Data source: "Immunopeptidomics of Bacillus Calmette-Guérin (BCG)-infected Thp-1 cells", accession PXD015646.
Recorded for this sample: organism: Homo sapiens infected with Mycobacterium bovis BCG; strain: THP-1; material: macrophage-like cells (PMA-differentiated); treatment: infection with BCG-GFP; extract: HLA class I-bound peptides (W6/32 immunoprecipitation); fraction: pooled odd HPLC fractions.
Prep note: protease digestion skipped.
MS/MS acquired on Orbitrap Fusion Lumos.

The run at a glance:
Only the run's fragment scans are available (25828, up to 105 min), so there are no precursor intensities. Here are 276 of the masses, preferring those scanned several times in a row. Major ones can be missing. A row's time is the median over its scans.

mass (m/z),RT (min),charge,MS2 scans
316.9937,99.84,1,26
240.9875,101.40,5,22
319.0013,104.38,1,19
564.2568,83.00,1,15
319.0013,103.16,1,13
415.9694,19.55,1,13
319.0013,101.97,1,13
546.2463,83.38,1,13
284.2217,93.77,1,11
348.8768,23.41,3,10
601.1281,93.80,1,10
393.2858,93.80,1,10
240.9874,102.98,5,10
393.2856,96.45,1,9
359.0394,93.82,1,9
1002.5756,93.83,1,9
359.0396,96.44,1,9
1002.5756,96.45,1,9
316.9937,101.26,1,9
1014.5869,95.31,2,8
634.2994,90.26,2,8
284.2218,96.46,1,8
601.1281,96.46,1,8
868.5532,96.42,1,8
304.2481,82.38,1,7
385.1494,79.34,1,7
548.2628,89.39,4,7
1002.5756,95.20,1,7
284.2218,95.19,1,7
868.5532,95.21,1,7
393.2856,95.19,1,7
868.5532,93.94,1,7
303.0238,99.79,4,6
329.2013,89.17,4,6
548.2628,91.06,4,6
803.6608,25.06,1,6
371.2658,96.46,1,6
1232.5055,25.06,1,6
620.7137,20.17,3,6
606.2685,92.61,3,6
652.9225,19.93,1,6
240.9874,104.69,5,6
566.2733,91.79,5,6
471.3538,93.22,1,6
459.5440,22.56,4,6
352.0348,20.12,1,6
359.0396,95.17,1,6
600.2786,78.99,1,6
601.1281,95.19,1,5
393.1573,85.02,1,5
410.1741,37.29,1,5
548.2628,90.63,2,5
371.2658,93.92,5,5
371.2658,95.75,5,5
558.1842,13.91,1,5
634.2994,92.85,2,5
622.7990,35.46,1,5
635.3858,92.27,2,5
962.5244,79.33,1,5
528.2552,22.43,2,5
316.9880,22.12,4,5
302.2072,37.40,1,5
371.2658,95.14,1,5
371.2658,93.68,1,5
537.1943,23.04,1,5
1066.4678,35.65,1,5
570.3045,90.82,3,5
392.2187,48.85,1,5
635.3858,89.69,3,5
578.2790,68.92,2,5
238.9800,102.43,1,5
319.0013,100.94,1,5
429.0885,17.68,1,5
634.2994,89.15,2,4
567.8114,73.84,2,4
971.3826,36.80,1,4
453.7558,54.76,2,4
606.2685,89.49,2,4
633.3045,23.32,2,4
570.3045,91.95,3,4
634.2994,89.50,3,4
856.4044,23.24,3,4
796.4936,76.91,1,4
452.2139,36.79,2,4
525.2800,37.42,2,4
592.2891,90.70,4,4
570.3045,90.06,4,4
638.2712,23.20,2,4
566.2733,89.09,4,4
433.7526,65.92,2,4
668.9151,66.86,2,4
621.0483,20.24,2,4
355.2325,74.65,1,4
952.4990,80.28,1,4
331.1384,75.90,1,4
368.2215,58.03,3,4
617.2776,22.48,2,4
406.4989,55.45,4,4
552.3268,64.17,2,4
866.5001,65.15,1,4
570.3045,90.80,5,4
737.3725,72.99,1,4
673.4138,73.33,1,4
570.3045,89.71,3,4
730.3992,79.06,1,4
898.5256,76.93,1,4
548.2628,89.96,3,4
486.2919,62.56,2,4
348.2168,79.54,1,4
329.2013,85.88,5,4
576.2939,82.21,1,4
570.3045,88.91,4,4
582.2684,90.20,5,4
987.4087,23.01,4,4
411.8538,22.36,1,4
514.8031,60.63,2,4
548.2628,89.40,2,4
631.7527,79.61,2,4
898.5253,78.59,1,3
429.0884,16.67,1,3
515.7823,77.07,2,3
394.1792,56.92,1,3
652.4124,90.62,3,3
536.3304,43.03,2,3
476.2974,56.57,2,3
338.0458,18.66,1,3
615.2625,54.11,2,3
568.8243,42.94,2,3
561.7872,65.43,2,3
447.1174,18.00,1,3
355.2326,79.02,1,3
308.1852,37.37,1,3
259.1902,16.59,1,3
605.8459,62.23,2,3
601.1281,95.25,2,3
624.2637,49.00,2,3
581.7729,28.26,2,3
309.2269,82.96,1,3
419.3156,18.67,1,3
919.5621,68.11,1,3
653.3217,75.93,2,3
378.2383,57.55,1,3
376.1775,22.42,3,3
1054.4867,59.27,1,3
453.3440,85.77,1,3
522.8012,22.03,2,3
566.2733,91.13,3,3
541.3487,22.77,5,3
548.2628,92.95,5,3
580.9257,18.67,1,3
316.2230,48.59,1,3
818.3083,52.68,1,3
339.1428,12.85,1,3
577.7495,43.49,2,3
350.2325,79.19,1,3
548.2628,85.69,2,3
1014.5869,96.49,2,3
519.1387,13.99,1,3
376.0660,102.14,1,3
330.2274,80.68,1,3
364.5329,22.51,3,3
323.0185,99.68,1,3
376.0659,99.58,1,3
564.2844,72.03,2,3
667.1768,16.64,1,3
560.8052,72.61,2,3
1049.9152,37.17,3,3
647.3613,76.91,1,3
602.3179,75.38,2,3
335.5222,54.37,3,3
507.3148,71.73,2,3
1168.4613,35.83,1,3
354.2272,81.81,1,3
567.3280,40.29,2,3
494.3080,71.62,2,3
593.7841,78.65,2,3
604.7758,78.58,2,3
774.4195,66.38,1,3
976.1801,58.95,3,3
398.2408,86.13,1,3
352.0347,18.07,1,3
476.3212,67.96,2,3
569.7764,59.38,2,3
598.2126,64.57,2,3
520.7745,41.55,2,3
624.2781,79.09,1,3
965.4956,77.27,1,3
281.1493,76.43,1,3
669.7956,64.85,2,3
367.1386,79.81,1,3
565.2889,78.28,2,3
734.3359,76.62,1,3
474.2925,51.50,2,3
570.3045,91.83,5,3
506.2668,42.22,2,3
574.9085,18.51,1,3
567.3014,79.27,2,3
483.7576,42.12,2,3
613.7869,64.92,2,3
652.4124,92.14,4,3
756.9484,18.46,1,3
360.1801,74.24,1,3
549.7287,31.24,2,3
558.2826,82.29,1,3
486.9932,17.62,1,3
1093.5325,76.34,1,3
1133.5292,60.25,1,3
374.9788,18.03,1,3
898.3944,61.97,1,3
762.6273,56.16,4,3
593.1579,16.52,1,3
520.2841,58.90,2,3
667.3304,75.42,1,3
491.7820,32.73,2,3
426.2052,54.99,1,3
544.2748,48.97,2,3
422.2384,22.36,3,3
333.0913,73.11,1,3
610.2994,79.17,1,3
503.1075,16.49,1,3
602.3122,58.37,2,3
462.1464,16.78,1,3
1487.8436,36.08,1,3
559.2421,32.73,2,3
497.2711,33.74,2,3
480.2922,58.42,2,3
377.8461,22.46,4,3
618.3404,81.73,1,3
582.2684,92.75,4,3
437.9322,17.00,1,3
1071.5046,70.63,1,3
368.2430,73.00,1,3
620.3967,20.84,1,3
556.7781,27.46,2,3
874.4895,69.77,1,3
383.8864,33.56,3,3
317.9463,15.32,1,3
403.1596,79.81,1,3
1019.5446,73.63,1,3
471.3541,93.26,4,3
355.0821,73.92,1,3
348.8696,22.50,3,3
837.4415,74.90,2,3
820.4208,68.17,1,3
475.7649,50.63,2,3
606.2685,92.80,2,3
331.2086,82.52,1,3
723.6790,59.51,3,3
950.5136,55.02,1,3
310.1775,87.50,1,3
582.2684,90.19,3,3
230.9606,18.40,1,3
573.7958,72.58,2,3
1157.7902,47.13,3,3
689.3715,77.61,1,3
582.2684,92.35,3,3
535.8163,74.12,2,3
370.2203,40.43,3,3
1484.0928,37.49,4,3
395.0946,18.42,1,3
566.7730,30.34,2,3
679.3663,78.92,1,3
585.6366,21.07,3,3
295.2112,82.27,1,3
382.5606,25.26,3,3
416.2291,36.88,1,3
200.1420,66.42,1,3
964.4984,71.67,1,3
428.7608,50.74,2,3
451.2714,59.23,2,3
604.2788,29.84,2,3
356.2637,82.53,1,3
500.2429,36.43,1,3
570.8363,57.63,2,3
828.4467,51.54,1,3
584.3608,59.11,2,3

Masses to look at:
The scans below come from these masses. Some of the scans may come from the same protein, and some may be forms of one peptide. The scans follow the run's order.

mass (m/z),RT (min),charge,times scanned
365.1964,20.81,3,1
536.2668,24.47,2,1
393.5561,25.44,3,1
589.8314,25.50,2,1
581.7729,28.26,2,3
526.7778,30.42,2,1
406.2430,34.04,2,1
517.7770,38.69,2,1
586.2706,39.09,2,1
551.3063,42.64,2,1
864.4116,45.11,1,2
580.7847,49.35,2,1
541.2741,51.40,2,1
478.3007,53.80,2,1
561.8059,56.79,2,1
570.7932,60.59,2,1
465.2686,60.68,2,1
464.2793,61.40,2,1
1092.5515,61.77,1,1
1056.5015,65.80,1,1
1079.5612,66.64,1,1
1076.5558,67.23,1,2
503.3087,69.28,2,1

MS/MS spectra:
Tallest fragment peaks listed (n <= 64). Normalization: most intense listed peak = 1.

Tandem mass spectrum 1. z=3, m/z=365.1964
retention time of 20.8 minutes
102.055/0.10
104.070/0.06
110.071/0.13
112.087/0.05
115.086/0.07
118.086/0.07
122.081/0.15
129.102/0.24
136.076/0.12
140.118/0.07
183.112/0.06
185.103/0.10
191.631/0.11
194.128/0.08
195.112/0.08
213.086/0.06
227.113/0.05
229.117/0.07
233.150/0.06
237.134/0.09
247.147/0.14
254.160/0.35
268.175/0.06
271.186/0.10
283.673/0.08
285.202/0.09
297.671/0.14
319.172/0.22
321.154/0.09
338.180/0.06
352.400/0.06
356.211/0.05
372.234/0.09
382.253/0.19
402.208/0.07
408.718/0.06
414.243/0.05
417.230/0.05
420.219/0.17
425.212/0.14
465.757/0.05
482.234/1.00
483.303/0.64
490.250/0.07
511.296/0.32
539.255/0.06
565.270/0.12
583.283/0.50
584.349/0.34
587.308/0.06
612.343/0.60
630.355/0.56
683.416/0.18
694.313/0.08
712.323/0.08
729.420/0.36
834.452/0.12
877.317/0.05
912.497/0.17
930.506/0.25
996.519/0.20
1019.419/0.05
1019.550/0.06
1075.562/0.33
Peak annotations: 482.23: y(4)+ | 483.30: a(4)+ | 612.34: b(5)+ | 583.28: y(5)+ | 254.16: b(2)+ | 584.35: a(5)+ | 511.30: b(4)+ | 996.52: y(8)+ | 382.25: b(3)+ | 912.50: b(8)+ | 297.67: b(5)-H2O++ | 247.15: b(4)-H2O++ | 425.21: y(3)+ | 136.08: imm. Y | 565.27: y(5)-H2O+ | 191.63: b(3)++ | 102.06: imm. E | 285.20: internal RK | 237.13: b(2)-NH3+ | 321.15: y(2)-NH3+ | 694.31: y(6)-H2O+ | 712.32: y(6)+ | 402.21: internal TGSR | 490.25: y(8)-NH3++ | 338.18: y(2)+ | 414.24: internal RKE | 112.09: imm. R-NH3
Best match: PRKETGSRY
Confidence in the match: firm, 99%

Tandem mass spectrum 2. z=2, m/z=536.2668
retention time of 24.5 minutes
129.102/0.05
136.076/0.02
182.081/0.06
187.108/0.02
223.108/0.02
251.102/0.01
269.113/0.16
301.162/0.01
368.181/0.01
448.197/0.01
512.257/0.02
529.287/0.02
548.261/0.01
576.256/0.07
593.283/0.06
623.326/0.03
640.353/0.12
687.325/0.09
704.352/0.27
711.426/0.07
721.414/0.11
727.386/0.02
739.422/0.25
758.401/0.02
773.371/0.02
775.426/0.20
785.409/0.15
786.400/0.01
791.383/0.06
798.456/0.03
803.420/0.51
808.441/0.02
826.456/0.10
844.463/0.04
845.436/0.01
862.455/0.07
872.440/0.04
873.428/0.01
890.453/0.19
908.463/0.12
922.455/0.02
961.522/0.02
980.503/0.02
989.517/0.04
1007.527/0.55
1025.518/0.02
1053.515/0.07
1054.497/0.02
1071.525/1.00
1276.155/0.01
Peak annotations: 1071.53: parent+ | 803.42: b(7)+ | 704.35: b(6)+ | 739.42: b(7)-CH4SO+ | 775.43: a(7)+ | 890.45: b(8)+ | 269.11: y(2)+ | 785.41: b(7)-H2O+ | 640.35: b(6)-CH4SO+ | 826.46: b(8)-CH4SO+ | 687.33: b(6)-NH3+ | 576.26: b(5)+ | 862.46: a(8)+ | 182.08: y(1)+ | 872.44: b(8)-H2O+ | 512.26: b(5)-CH4SO+ | 136.08: imm. Y | 873.43: b(8)-NH3+ | 368.18: y(3)+ | 786.40: b(7)-NH3+ | 448.20: b(4)+ | 251.10: y(2)-H2O+ | 548.26: a(5)+ | 301.16: b(3)+
Best match: SGRM(+15.99)QKVSY
Confidence in the match: firm, 99%

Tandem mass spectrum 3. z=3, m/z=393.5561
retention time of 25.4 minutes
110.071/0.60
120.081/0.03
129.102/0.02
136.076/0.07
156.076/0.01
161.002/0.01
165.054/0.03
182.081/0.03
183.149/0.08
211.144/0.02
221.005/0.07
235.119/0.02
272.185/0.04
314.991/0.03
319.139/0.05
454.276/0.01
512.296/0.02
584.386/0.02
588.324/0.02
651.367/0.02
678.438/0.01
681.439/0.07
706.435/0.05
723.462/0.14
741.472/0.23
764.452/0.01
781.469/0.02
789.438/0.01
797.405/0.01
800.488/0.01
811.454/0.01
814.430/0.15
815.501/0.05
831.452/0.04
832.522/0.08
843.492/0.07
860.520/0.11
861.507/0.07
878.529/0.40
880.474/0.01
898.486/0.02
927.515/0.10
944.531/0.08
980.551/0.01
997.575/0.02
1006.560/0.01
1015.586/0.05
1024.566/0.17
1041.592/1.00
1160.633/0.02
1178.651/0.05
Peak annotations: 1041.59: y(8)+ | 110.07: imm. H | 1024.57: y(8)-NH3+ | 814.43: y(6)-NH3+ | 723.46: internal PISRLR | 860.52: b(7)+ | 927.52: y(7)-NH3+ | 183.15: internal PI-CO | 832.52: a(7)+ | 944.53: y(7)+ | 136.08: imm. Y | 843.49: b(7)-NH3+ | 319.14: y(2)+ | 1178.65: parent+ | 831.45: y(6)+ | 182.08: y(1)+ | 997.58: b(8)+ | 512.30: y(8)-H2O++ | 235.12: b(2)+ | 588.32: y(4)+ | 211.14: internal PI | 980.55: b(8)-NH3+ | 454.28: internal PISR
Best match: HPISRLRHY
Confidence in the match: firm, 99%

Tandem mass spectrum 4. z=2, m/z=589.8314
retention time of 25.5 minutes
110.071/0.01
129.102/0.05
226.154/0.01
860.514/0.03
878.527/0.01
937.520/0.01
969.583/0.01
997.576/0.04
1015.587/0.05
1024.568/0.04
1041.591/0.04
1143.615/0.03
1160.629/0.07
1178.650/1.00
Same neutral mass as scan 3, in a different charge state and at about the same time. Recurring here: that scan's b(7)+, b(8)+ and y(8)+.
Peak annotations: 1178.65: parent+ | 1041.59: y(8)+ | 997.58: b(8)+ | 1024.57: y(8)-NH3+ | 860.51: b(7)+ | 969.58: a(8)+ | 110.07: imm. H
Best match: HPISRLRHY
Confidence in the match: good, 90%

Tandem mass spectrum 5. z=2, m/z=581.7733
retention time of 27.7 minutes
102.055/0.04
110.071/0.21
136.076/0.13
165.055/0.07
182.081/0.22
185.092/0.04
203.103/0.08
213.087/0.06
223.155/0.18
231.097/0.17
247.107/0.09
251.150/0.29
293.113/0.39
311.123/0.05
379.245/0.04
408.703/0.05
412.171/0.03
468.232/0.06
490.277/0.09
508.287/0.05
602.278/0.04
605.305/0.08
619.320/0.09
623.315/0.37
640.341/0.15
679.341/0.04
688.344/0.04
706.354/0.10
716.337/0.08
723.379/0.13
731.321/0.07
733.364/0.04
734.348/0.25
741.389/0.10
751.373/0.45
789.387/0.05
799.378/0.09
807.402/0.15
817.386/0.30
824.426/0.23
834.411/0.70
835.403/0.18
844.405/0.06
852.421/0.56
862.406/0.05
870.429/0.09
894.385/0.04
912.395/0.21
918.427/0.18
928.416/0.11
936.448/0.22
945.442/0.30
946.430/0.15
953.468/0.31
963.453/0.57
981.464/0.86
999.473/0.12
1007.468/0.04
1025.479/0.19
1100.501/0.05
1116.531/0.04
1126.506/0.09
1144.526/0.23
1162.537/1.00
Peak annotations: 1162.54: parent+ | 981.46: b(8)+ | 834.41: b(7)-H2O+ | 963.45: b(8)-H2O+ | 852.42: b(7)+ | 751.37: b(6)+ | 293.11: y(2)-H2O+ | 623.32: b(5)+ | 953.47: a(8)+ | 251.15: b(2)+ | 734.35: b(6)-NH3+ | 824.43: a(7)+ | 182.08: y(1)+ | 110.07: imm. H | 912.40: y(7)+ | 1025.48: y(8)+ | 223.16: a(2)+ | 231.10: internal TE | 723.38: a(6)+ | 136.08: imm. Y | 490.28: b(4)-H2O+ | 605.31: b(5)-H2O+ | 203.10: internal TE-CO | 213.09: internal TE-H2O | 508.29: b(4)+ | 311.12: y(2)+ | 733.36: b(6)-H2O+ | 102.06: imm. E | 379.25: b(3)+ | 894.39: y(7)-H2O+ | 1007.47: y(8)-H2O+ | 412.17: y(3)+
Best match: HLKEDQTEY
Confidence in the match: firm, 99%

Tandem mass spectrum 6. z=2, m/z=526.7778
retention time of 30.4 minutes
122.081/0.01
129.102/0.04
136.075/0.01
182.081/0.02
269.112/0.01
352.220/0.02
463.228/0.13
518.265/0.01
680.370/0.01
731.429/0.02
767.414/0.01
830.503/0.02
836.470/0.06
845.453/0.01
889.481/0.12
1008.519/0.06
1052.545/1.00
Peak annotations: 1052.55: parent+ | 836.47: y(7)+ | 182.08: y(1)+ | 136.08: imm. Y | 518.27: parent-NH3++ | 767.41: b(7)-NH3+ | 680.37: y(6)+ | 269.11: y(2)+
Best match: TDRALRASY
Confidence in the match: good, 90%

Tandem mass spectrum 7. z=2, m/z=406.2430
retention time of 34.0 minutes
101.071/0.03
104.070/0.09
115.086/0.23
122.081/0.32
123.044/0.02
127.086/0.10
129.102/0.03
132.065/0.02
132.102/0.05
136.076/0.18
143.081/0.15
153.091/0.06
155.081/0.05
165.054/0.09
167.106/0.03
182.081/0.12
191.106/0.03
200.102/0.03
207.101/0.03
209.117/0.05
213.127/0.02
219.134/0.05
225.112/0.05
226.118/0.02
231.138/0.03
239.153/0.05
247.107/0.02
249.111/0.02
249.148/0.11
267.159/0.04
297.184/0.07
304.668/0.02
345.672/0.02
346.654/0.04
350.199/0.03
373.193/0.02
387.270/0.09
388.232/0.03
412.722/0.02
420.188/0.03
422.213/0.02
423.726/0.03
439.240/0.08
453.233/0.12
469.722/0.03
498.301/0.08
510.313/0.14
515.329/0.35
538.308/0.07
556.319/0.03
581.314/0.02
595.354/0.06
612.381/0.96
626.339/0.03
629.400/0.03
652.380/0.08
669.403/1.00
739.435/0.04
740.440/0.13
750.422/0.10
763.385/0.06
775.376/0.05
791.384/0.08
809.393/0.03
Peak annotations: 669.40: y(6)+ | 612.38: y(5)+ | 515.33: y(4)+ | 115.09: a(2)+ | 143.08: b(2)+ | 740.44: y(7)+ | 127.09: internal GP-CO | 387.27: y(3)+ | 439.24: internal GPQR | 498.30: y(4)-NH3+ | 652.38: y(6)-NH3+ | 595.35: y(5)-NH3+ | 132.10: y(1)+ | 155.08: internal GP | 200.10: b(3)+ | 101.07: imm. Q | 581.31: b(6)+ | 226.12: internal PQ
Best match: AAGPQRVL
Confidence in the match: firm, 99%

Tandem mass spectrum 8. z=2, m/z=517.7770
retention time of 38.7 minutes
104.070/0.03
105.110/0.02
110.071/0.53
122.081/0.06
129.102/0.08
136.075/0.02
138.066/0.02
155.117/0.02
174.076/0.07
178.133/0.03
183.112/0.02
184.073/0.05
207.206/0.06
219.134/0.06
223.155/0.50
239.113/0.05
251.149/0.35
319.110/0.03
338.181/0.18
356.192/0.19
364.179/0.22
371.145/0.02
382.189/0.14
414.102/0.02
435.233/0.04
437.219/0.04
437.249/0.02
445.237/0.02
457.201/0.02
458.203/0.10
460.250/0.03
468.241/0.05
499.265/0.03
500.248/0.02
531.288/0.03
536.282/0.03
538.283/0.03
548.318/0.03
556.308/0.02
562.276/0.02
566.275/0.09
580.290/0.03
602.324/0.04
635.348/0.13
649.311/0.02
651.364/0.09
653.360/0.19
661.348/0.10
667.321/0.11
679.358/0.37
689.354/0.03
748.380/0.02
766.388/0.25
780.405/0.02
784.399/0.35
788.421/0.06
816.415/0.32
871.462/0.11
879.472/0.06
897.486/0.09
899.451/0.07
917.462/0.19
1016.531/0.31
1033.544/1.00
Peak annotations: 110.07: imm. H | 223.16: a(2)+ | 679.36: b(6)+ | 251.15: b(2)+ | 784.40: y(7)+ | 816.42: b(7)+ | 766.39: y(7)-H2O+ | 364.18: b(3)-H2O+ | 356.19: y(3)+ | 653.36: y(6)+ | 917.46: b(8)+ | 338.18: y(3)-H2O+ | 382.19: b(3)+ | 635.35: y(6)-H2O+ | 661.35: b(6)-H2O+ | 897.49: y(8)+ | 651.36: a(6)+ | 899.45: b(8)-H2O+ | 219.13: y(2)+ | 879.47: y(8)-H2O+ | 788.42: a(7)+ | 239.11: internal HT | 435.23: internal PTVH | 536.28: internal PTVHT | 580.29: b(5)+ | 437.25: y(4)-H2O+ | 556.31: y(5)+ | 562.28: b(5)-H2O+
Best match: HIMPTVHTV
Confidence in the match: firm, 99%

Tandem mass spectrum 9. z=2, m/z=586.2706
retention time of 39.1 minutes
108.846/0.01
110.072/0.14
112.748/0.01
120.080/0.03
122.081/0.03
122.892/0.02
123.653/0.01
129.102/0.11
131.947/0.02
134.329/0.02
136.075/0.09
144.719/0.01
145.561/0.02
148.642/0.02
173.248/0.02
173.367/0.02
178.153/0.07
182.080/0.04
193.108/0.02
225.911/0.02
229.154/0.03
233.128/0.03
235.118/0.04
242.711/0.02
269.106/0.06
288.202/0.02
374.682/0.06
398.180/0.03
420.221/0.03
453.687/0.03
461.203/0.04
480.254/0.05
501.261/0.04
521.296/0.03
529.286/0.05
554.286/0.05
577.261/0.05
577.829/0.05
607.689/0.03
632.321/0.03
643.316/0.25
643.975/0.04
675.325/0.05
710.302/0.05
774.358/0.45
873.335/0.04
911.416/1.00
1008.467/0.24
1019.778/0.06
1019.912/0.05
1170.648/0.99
Peak annotations: 911.42: y(7)+ | 774.36: y(6)+ | 643.32: y(5)+ | 1008.47: y(8)+ | 110.07: imm. H | 136.08: imm. Y | 269.11: internal HM | 480.25: y(4)+ | 577.26: parent-H2O++ | 235.12: internal PH | 182.08: y(1)+ | 233.13: a(2)+ | 398.18: b(3)+
Best match: YPHMYARAY
Confidence in the match: firm, 99%

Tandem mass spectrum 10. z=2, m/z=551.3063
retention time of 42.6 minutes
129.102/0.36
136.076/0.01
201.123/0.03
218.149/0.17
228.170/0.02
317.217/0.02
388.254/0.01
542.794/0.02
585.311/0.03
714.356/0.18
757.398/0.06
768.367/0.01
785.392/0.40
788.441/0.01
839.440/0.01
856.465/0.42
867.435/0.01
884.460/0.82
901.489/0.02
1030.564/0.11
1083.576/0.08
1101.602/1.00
Peak annotations: 1101.60: parent+ | 884.46: b(7)+ | 856.47: a(7)+ | 785.39: b(6)+ | 714.36: b(5)+ | 218.15: y(2)+ | 757.40: a(6)+ | 585.31: b(4)+ | 201.12: y(2)-NH3+ | 228.17: internal VK | 542.79: parent-NH3++ | 317.22: y(3)+ | 388.25: y(4)+ | 867.44: b(7)-NH3+ | 768.37: b(6)-NH3+
Best match: RLWEEAVKA
Confidence in the match: firm, 99%

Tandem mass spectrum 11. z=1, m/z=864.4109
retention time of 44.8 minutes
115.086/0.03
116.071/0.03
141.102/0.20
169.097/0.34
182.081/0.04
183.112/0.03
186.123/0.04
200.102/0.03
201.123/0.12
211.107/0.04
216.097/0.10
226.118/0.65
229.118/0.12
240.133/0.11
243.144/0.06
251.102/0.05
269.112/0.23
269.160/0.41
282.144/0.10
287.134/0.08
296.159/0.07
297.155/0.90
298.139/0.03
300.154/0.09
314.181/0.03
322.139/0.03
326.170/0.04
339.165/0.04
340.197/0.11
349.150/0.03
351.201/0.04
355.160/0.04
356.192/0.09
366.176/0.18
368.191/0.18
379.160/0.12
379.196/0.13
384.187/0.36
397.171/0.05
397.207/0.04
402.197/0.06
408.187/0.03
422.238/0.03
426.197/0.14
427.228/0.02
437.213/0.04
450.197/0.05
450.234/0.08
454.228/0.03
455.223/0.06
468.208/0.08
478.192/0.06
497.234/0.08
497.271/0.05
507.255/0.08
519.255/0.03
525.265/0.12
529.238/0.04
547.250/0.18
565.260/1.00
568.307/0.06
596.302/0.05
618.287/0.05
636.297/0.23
Peak annotations: 565.26: y(6)+ | 297.16: internal APAG | 226.12: internal PAG | 384.19: internal PAGAS | 269.11: y(2)+ | 636.30: y(7)+ | 547.25: y(6)-H2O+ | 379.20: b(4)-H2O+ | 379.16: y(4)-H2O+ | 229.12: b(2)+ | 201.12: a(2)+ | 525.27: b(6)+ | 240.13: internal APA | 216.10: internal GAS | 300.15: b(3)+ | 287.13: internal AGAS | 450.23: b(5)-H2O+ | 507.26: b(6)-H2O+ | 468.21: y(5)+ | 568.31: a(7)+ | 397.17: y(4)+ | 497.27: a(6)+ | 251.10: y(2)-H2O+ | 450.20: y(5)-H2O+ | 618.29: y(7)-H2O+ | 596.30: b(7)+ | 182.08: y(1)+ | 397.21: b(4)+ | 322.14: y(3)-H2O+ | 200.10: internal AGA
Best match: EVAPAGASY
Confidence in the match: firm, 99%

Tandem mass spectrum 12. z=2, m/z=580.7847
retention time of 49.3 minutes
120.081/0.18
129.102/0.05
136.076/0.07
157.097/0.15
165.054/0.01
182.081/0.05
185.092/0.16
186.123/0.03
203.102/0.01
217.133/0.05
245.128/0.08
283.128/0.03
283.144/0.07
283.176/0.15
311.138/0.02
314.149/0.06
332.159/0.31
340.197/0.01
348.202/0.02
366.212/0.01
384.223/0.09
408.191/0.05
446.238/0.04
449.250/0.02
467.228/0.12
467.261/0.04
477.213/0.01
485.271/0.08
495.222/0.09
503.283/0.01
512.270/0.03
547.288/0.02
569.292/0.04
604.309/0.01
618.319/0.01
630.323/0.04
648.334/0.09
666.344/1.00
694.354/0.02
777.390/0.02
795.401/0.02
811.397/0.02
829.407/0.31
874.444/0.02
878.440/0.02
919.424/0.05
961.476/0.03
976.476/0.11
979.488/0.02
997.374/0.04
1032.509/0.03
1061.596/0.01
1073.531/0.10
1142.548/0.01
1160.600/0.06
Peak annotations: 666.34: y(6)+ | 829.41: y(7)+ | 332.16: b(3)+ | 120.08: imm. F | 185.09: b(2)+ | 157.10: a(2)+ | 283.18: internal PGK | 467.23: a(4)+ | 976.48: y(8)+ | 1073.53: y(9)+ | 495.22: b(4)+ | 648.33: y(6)-H2O+ | 384.22: internal PGKT | 485.27: internal PGKTT | 245.13: internal PF | 283.14: internal FY-CO | 136.08: imm. Y | 314.15: b(3)-H2O+ | 217.13: internal PF-CO | 408.19: internal PFY | 182.08: y(1)+ | 569.29: y(5)+ | 446.24: internal YPGK | 512.27: y(4)+ | 283.13: y(2)+ | 961.48: b(9)-H2O+ | 186.12: internal GK | 979.49: b(9)+ | 878.44: b(8)+ | 777.39: b(7)+ | 811.40: y(7)-H2O+ | 311.14: internal FY | 203.10: internal TT | 477.21: b(4)-H2O+
Best match: SPFYPGKTTY
Confidence in the match: firm, 99%

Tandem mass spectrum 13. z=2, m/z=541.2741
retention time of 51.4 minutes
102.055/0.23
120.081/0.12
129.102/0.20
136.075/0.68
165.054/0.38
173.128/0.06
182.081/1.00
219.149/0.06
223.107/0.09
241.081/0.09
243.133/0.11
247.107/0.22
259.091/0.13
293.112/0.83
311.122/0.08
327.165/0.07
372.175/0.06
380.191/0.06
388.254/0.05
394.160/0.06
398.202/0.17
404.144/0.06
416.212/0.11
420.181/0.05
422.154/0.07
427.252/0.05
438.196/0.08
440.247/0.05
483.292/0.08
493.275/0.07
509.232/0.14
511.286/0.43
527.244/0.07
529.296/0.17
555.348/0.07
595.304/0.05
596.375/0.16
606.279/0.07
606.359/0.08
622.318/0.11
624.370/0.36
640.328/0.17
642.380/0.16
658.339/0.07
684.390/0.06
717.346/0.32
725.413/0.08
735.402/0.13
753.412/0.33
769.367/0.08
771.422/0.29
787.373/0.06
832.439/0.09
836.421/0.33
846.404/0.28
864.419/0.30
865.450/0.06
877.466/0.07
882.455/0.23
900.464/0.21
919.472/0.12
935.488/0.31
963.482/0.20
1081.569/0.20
Peak annotations: 182.08: y(1)+ | 293.11: y(2)-H2O+ | 136.08: imm. Y | 511.29: b(5)-H2O+ | 624.37: b(6)-H2O+ | 753.41: b(7)-H2O+ | 771.42: b(7)+ | 102.06: a(1)+ | 882.46: b(8)-H2O+ | 900.46: b(8)+ | 398.20: b(4)-H2O+ | 529.30: b(5)+ | 642.38: b(6)+ | 259.09: internal EE | 416.21: b(4)+ | 243.13: internal LE | 241.08: internal EE-H2O | 311.12: y(2)+ | 327.17: b(3)-H2O+ | 422.15: y(3)-H2O+ | 372.18: internal LEE | 427.25: internal ALLE
Best match: ESKALLEEY
Confidence in the match: firm, 99%

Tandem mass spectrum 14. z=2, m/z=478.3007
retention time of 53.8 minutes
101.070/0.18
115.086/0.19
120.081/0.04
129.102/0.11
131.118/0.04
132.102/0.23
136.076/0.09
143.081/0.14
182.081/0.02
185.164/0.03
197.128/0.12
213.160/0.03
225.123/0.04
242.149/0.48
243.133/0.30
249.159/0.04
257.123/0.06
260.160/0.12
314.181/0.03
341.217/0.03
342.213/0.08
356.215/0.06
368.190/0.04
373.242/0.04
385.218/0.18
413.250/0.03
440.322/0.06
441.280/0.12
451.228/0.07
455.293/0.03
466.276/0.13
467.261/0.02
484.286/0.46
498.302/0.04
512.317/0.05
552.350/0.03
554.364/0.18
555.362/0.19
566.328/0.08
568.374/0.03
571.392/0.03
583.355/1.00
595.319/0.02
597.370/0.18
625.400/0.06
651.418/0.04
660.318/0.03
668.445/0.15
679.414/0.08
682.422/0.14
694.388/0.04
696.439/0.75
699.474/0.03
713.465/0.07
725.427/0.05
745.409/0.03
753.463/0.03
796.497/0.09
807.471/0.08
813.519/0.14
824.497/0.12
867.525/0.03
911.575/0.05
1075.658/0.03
Peak annotations: 583.36: b(6)+ | 696.44: b(7)+ | 242.15: y(2)-H2O+ | 484.29: b(5)+ | 243.13: y(2)-NH3+ | 132.10: y(1)+ | 115.09: a(2)+ | 555.36: a(6)+ | 101.07: imm. Q | 385.22: b(4)+ | 668.45: a(7)+ | 143.08: b(2)+ | 813.52: y(7)+ | 466.28: b(5)-H2O+ | 824.50: b(8)+ | 441.28: internal NKVV | 260.16: y(2)+ | 796.50: y(7)-NH3+ | 342.21: internal NKV | 679.41: b(7)-NH3+ | 566.33: b(6)-NH3+ | 807.47: b(8)-NH3+ | 440.32: internal KVVL | 356.22: y(3)-NH3+ | 257.12: b(3)+ | 373.24: y(3)+ | 368.19: b(4)-NH3+ | 213.16: internal VL | 867.53: y(8)-NH3+ | 699.47: y(6)+ | 314.18: internal ANK | 413.25: internal ANKV | 185.16: internal VL-CO | 341.22: internal VLQ | 467.26: b(5)-NH3+
Best match: AANKVVLQL
Confidence in the match: firm, 99%

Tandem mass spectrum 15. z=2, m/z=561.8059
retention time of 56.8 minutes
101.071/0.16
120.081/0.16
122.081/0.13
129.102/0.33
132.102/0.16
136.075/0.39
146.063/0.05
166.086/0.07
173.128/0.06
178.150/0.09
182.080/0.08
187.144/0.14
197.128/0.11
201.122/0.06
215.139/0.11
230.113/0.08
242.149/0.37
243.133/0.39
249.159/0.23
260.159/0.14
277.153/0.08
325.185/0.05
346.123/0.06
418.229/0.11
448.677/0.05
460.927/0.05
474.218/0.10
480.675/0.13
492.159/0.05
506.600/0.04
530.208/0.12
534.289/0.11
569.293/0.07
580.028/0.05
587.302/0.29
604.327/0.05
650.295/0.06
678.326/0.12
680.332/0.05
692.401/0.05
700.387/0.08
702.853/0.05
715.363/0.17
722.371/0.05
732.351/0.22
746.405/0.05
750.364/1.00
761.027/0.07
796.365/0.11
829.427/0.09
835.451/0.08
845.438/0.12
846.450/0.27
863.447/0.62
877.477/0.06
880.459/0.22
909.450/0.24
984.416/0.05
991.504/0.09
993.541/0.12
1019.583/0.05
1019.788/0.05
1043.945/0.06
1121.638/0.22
Peak annotations: 750.36: b(6)+ | 863.45: b(7)+ | 136.08: imm. Y | 243.13: y(2)-NH3+ | 242.15: y(2)-H2O+ | 846.45: y(7)+ | 249.16: a(2)+ | 732.35: b(6)-H2O+ | 132.10: y(1)+ | 101.07: imm. Q | 260.16: y(2)+ | 845.44: b(7)-H2O+ | 534.29: b(4)+ | 474.22: internal KESE | 991.50: b(8)+ | 829.43: y(7)-NH3+ | 835.45: a(7)+ | 277.15: b(2)+ | 346.12: internal ESE | 722.37: a(6)+
Best match: YLKESEIQL
Confidence in the match: firm, 99%

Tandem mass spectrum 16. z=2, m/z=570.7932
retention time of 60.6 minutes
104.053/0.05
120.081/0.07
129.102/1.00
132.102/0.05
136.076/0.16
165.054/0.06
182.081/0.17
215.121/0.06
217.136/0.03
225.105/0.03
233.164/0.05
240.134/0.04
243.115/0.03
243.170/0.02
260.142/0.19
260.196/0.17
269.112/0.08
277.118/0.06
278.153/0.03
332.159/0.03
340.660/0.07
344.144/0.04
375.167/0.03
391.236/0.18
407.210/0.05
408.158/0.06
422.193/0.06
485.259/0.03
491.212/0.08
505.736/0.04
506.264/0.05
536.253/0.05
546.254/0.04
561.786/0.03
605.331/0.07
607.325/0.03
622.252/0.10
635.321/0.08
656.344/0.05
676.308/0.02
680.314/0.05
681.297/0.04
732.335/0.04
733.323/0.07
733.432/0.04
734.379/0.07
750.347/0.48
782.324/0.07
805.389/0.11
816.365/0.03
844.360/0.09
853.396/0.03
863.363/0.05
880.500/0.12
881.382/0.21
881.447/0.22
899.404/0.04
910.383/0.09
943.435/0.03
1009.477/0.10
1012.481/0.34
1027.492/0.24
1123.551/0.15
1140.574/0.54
Peak annotations: 1140.57: parent+ | 750.35: b(6)+ | 1012.48: y(8)+ | 881.45: y(7)+ | 881.38: b(7)+ | 260.14: b(2)+ | 391.24: y(3)+ | 260.20: y(2)+ | 1009.48: b(8)+ | 635.32: b(5)+ | 491.21: internal FEVD | 605.33: y(5)+ | 733.32: b(6)-NH3+ | 734.38: y(6)+ | 120.08: imm. F | 408.16: internal MFE | 506.26: y(4)+ | 132.10: y(1)+ | 407.21: b(3)+ | 104.05: imm. M | 536.25: b(4)+ | 732.34: b(6)-H2O+ | 344.14: internal EVD | 853.40: a(7)+ | 243.12: b(2)-NH3+ | 561.79: parent-H2O++ | 375.17: internal DMK | 607.33: a(5)+ | 243.17: y(2)-NH3+
Best match: KMFEVDMKI
Confidence in the match: firm, 99%

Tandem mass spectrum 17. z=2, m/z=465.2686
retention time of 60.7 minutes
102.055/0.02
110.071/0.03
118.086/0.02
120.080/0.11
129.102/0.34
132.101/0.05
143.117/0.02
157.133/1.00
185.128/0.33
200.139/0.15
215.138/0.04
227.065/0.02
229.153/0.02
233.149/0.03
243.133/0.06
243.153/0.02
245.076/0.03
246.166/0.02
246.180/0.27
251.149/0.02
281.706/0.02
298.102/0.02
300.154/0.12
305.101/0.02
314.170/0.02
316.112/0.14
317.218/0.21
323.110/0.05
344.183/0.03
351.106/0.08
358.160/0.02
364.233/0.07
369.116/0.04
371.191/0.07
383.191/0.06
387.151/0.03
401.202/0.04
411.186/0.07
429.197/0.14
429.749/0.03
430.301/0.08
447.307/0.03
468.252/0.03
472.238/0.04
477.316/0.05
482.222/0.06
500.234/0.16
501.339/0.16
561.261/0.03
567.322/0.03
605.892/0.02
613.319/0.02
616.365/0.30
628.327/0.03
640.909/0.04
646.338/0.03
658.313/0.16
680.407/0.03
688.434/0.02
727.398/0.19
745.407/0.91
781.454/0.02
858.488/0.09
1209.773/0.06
Peak annotations: 157.13: a(2)+ | 745.41: y(7)+ | 185.13: b(2)+ | 616.37: y(6)+ | 246.18: y(2)+ | 317.22: y(3)+ | 727.40: y(7)-H2O+ | 501.34: y(5)+ | 500.23: b(5)+ | 200.14: internal AK | 429.20: b(4)+ | 316.11: internal EDA | 300.15: internal DAL | 858.49: y(8)+ | 430.30: y(4)+ | 411.19: b(4)-H2O+ | 371.19: internal DALA | 243.13: internal LE | 482.22: b(5)-H2O+ | 472.24: a(5)+ | 215.14: internal LE-CO | 401.20: a(4)+ | 245.08: internal ED | 429.75: y(8)++ | 118.09: y(1)+ | 358.16: internal LED | 613.32: b(6)+ | 102.06: imm. E | 314.17: b(3)+ | 227.07: internal ED-H2O | 298.10: internal EDA-H2O | 229.15: y(2)-NH3+
Best match: ALEDALAKV
Confidence in the match: firm, 99%

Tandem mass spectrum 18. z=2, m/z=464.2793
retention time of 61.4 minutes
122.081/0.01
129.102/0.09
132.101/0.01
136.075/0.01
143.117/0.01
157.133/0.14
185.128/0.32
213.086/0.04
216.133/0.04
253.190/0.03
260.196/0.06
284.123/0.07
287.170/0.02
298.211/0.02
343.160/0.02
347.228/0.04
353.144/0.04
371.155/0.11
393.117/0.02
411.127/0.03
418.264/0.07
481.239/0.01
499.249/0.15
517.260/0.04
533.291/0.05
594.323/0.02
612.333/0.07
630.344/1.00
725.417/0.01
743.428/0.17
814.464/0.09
Peak annotations: 630.34: y(6)+ | 185.13: b(2)+ | 743.43: y(7)+ | 499.25: internal PDASK | 157.13: a(2)+ | 371.16: internal PDAS | 814.46: y(8)+ | 612.33: y(6)-H2O+ | 284.12: internal PDA | 418.26: y(4)+ | 260.20: y(2)+ | 533.29: y(5)+ | 216.13: internal SK | 213.09: internal PD | 347.23: y(3)+ | 298.21: b(3)+ | 287.17: internal ASK | 725.42: y(7)-H2O+ | 132.10: y(1)+
Best match: IAIPDASKL
Confidence in the match: firm, 99%

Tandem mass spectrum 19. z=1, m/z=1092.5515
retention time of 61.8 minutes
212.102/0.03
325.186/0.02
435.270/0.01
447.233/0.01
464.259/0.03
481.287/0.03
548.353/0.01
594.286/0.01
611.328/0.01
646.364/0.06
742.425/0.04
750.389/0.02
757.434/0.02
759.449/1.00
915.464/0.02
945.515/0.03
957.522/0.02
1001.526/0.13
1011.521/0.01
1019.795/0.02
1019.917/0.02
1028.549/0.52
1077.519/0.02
Peak annotations: 759.45: y(6)+ | 1028.55: parent-CH4SO+ | 742.43: y(6)-NH3+ | 481.29: internal PNIR | 212.10: internal PN | 945.52: y(8)+ | 750.39: b(7)-CH4SO+ | 325.19: internal PNI | 594.29: b(6)-CH4SO+ | 435.27: y(3)+ | 548.35: y(4)+
Best match: M(+15.99)ADPNIRFL
Confidence in the match: firm, 98%

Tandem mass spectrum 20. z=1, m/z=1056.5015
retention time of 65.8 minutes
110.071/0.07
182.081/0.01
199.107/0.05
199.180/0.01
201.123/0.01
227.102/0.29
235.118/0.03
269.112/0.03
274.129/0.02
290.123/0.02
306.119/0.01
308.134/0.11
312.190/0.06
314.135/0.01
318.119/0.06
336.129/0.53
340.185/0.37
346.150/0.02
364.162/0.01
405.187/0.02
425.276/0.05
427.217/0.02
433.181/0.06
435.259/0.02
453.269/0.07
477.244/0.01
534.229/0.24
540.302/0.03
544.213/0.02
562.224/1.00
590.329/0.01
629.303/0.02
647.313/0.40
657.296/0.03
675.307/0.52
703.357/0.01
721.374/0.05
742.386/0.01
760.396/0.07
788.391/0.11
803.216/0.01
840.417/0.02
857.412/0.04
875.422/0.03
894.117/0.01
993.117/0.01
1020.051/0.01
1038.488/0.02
Peak annotations: 562.22: b(5)+ | 336.13: b(3)+ | 675.31: b(6)+ | 647.31: a(6)+ | 340.19: internal PEI | 227.10: internal PE | 534.23: a(5)+ | 308.13: a(3)+ | 788.39: b(7)+ | 110.07: imm. H | 760.40: a(7)+ | 453.27: internal PEII | 433.18: b(4)+ | 721.37: y(6)+ | 199.11: internal PE-CO | 857.41: b(8)-H2O+ | 235.12: internal HP | 540.30: internal PEIIS | 657.30: b(6)-H2O+ | 875.42: b(8)+ | 269.11: y(2)+ | 544.21: b(5)-H2O+ | 840.42: y(7)-H2O+ | 346.15: internal HPE-H2O | 405.19: a(4)+ | 1038.49: parent-H2O+ | 201.12: internal IS | 364.16: internal HPE | 703.36: y(6)-H2O+ | 477.24: internal HPEI | 182.08: y(1)+
Best match: (-17.03)-QSHPEIISY
Confidence in the match: firm, 99%

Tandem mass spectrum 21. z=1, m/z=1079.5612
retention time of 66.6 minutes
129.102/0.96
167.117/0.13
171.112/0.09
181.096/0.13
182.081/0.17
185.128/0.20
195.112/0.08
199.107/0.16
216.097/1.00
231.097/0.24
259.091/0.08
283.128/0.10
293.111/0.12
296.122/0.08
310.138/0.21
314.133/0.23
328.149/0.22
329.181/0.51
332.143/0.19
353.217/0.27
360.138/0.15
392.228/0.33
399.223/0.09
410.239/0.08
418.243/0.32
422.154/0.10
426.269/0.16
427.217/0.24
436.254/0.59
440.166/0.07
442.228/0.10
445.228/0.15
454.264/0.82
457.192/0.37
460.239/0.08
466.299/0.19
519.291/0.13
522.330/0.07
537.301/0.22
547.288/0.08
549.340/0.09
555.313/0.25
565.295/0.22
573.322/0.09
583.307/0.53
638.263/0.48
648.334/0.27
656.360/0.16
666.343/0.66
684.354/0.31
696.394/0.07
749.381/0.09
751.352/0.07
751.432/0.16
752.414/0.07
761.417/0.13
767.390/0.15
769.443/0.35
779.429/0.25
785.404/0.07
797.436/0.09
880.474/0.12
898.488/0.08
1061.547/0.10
Peak annotations: 454.26: b(4)+ | 666.34: b(6)-H2O+ | 436.25: b(4)-H2O+ | 583.31: b(5)+ | 769.44: a(7)+ | 684.35: b(6)+ | 353.22: b(3)+ | 779.43: b(7)-H2O+ | 555.31: a(5)+ | 314.13: internal TET-H2O | 565.30: b(5)-H2O+ | 332.14: internal TET | 182.08: y(1)+ | 426.27: a(4)+ | 656.36: a(6)+ | 445.23: internal TETI | 880.47: b(8)-H2O+ | 1061.55: parent-H2O+ | 283.13: y(2)+ | 797.44: b(7)+ | 898.49: b(8)+ | 460.24: internal KTET
Best match: (-17.03)-QLKTETITY
Confidence in the match: firm, 99%

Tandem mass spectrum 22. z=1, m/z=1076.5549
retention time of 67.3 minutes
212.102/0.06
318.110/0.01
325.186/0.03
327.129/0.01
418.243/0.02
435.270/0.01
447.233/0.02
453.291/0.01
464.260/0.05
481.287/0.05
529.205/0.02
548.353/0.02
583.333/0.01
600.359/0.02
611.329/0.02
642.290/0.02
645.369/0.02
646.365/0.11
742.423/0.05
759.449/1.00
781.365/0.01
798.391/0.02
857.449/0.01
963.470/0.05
Against scan 19, the neutral mass is about 16.00 Da lighter. The peaks in common include that scan's y(3)+, y(4)+ and y(6)+.
Peak annotations: 759.45: y(6)+ | 212.10: internal PN | 481.29: internal PNIR | 742.42: y(6)-NH3+ | 325.19: internal PNI | 529.21: b(5)+ | 798.39: b(7)+ | 642.29: b(6)+ | 548.35: y(4)+ | 645.37: y(5)-NH3+ | 435.27: y(3)+ | 318.11: b(3)+ | 781.37: b(7)-NH3+ | 857.45: y(7)-NH3+ | 327.13: internal DPN
Best match: MADPNIRFL
Confidence in the match: firm, 99%

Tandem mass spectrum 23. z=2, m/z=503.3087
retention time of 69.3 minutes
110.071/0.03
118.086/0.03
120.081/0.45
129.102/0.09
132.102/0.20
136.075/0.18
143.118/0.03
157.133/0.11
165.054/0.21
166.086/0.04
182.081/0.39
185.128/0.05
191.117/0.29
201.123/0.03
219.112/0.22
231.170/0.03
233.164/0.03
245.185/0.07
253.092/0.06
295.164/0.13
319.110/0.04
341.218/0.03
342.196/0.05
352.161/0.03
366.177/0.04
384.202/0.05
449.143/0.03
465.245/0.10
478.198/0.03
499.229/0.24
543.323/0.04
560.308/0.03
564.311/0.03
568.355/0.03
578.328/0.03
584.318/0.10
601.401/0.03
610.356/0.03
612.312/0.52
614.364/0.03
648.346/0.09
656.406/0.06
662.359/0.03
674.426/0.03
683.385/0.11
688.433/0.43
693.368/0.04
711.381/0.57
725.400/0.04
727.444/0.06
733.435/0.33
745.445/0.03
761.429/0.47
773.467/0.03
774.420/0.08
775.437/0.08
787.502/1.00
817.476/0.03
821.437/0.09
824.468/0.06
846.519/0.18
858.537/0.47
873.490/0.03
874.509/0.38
Peak annotations: 787.50: y(7)+ | 761.43: b(7)+ | 858.54: y(8)+ | 120.08: imm. F | 688.43: y(6)+ | 874.51: b(8)+ | 733.44: a(7)+ | 191.12: a(2)+ | 219.11: b(2)+ | 132.10: y(1)+ | 846.52: a(8)+ | 648.35: b(6)+ | 245.19: y(2)+ | 601.40: y(5)+ | 201.12: internal SL
Best match: FAVSRSLLL
Confidence in the match: firm, 99%

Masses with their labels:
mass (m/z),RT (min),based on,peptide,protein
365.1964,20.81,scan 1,PRKETGSRY,USP19
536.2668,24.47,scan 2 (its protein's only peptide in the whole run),SGRM(+15.99)QKVSY,SPPL3 (rests on one peptide)
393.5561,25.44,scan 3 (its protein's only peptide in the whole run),HPISRLRHY,BCKDHA (rests on one peptide)
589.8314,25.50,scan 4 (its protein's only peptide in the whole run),HPISRLRHY,BCKDHA (rests on one peptide)
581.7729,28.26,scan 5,HLKEDQTEY,HSP90AB1 (or a close relative)
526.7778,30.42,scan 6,TDRALRASY,ESS2
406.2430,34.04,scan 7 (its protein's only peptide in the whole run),AAGPQRVL,AKIP1 (rests on one peptide)
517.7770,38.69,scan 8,HIMPTVHTV,ADNP2
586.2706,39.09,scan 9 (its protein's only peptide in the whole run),YPHMYARAY,UPF3B (rests on one peptide)
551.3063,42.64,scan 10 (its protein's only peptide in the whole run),RLWEEAVKA,VEZF1 (rests on one peptide)
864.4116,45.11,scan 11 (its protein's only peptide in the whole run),EVAPAGASY,NOP53 (rests on one peptide)
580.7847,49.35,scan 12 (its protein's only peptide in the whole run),SPFYPGKTTY,NUP153 (rests on one peptide)
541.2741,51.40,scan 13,ESKALLEEY,DCTN3
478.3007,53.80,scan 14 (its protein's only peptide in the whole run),AANKVVLQL,COMMD8 (rests on one peptide)
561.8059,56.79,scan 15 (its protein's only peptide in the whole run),YLKESEIQL,SPICE1 (rests on one peptide)
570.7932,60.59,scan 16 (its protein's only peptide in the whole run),KMFEVDMKI,PAPOLA (rests on one peptide)
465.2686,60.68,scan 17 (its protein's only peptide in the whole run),ALEDALAKV,COG8 (rests on one peptide)
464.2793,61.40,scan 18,IAIPDASKL,DCTN3
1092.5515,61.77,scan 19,M(+15.99)ADPNIRFL,STING1
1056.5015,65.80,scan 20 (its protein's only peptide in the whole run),(-17.03)-QSHPEIISY,LETMD1 (rests on one peptide)
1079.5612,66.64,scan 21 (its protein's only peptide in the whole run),(-17.03)-QLKTETITY,TRAK1 (rests on one peptide)
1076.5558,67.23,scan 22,MADPNIRFL,STING1
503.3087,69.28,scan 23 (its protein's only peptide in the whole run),FAVSRSLLL,NAT8L (rests on one peptide)

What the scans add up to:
- Scans 13 and 18: 2 peptides of Dynactin subunit 3 (DCTN3, O75935, Homo sapiens). These scans cover residues 76-84 and 146-154 of its 186 residues.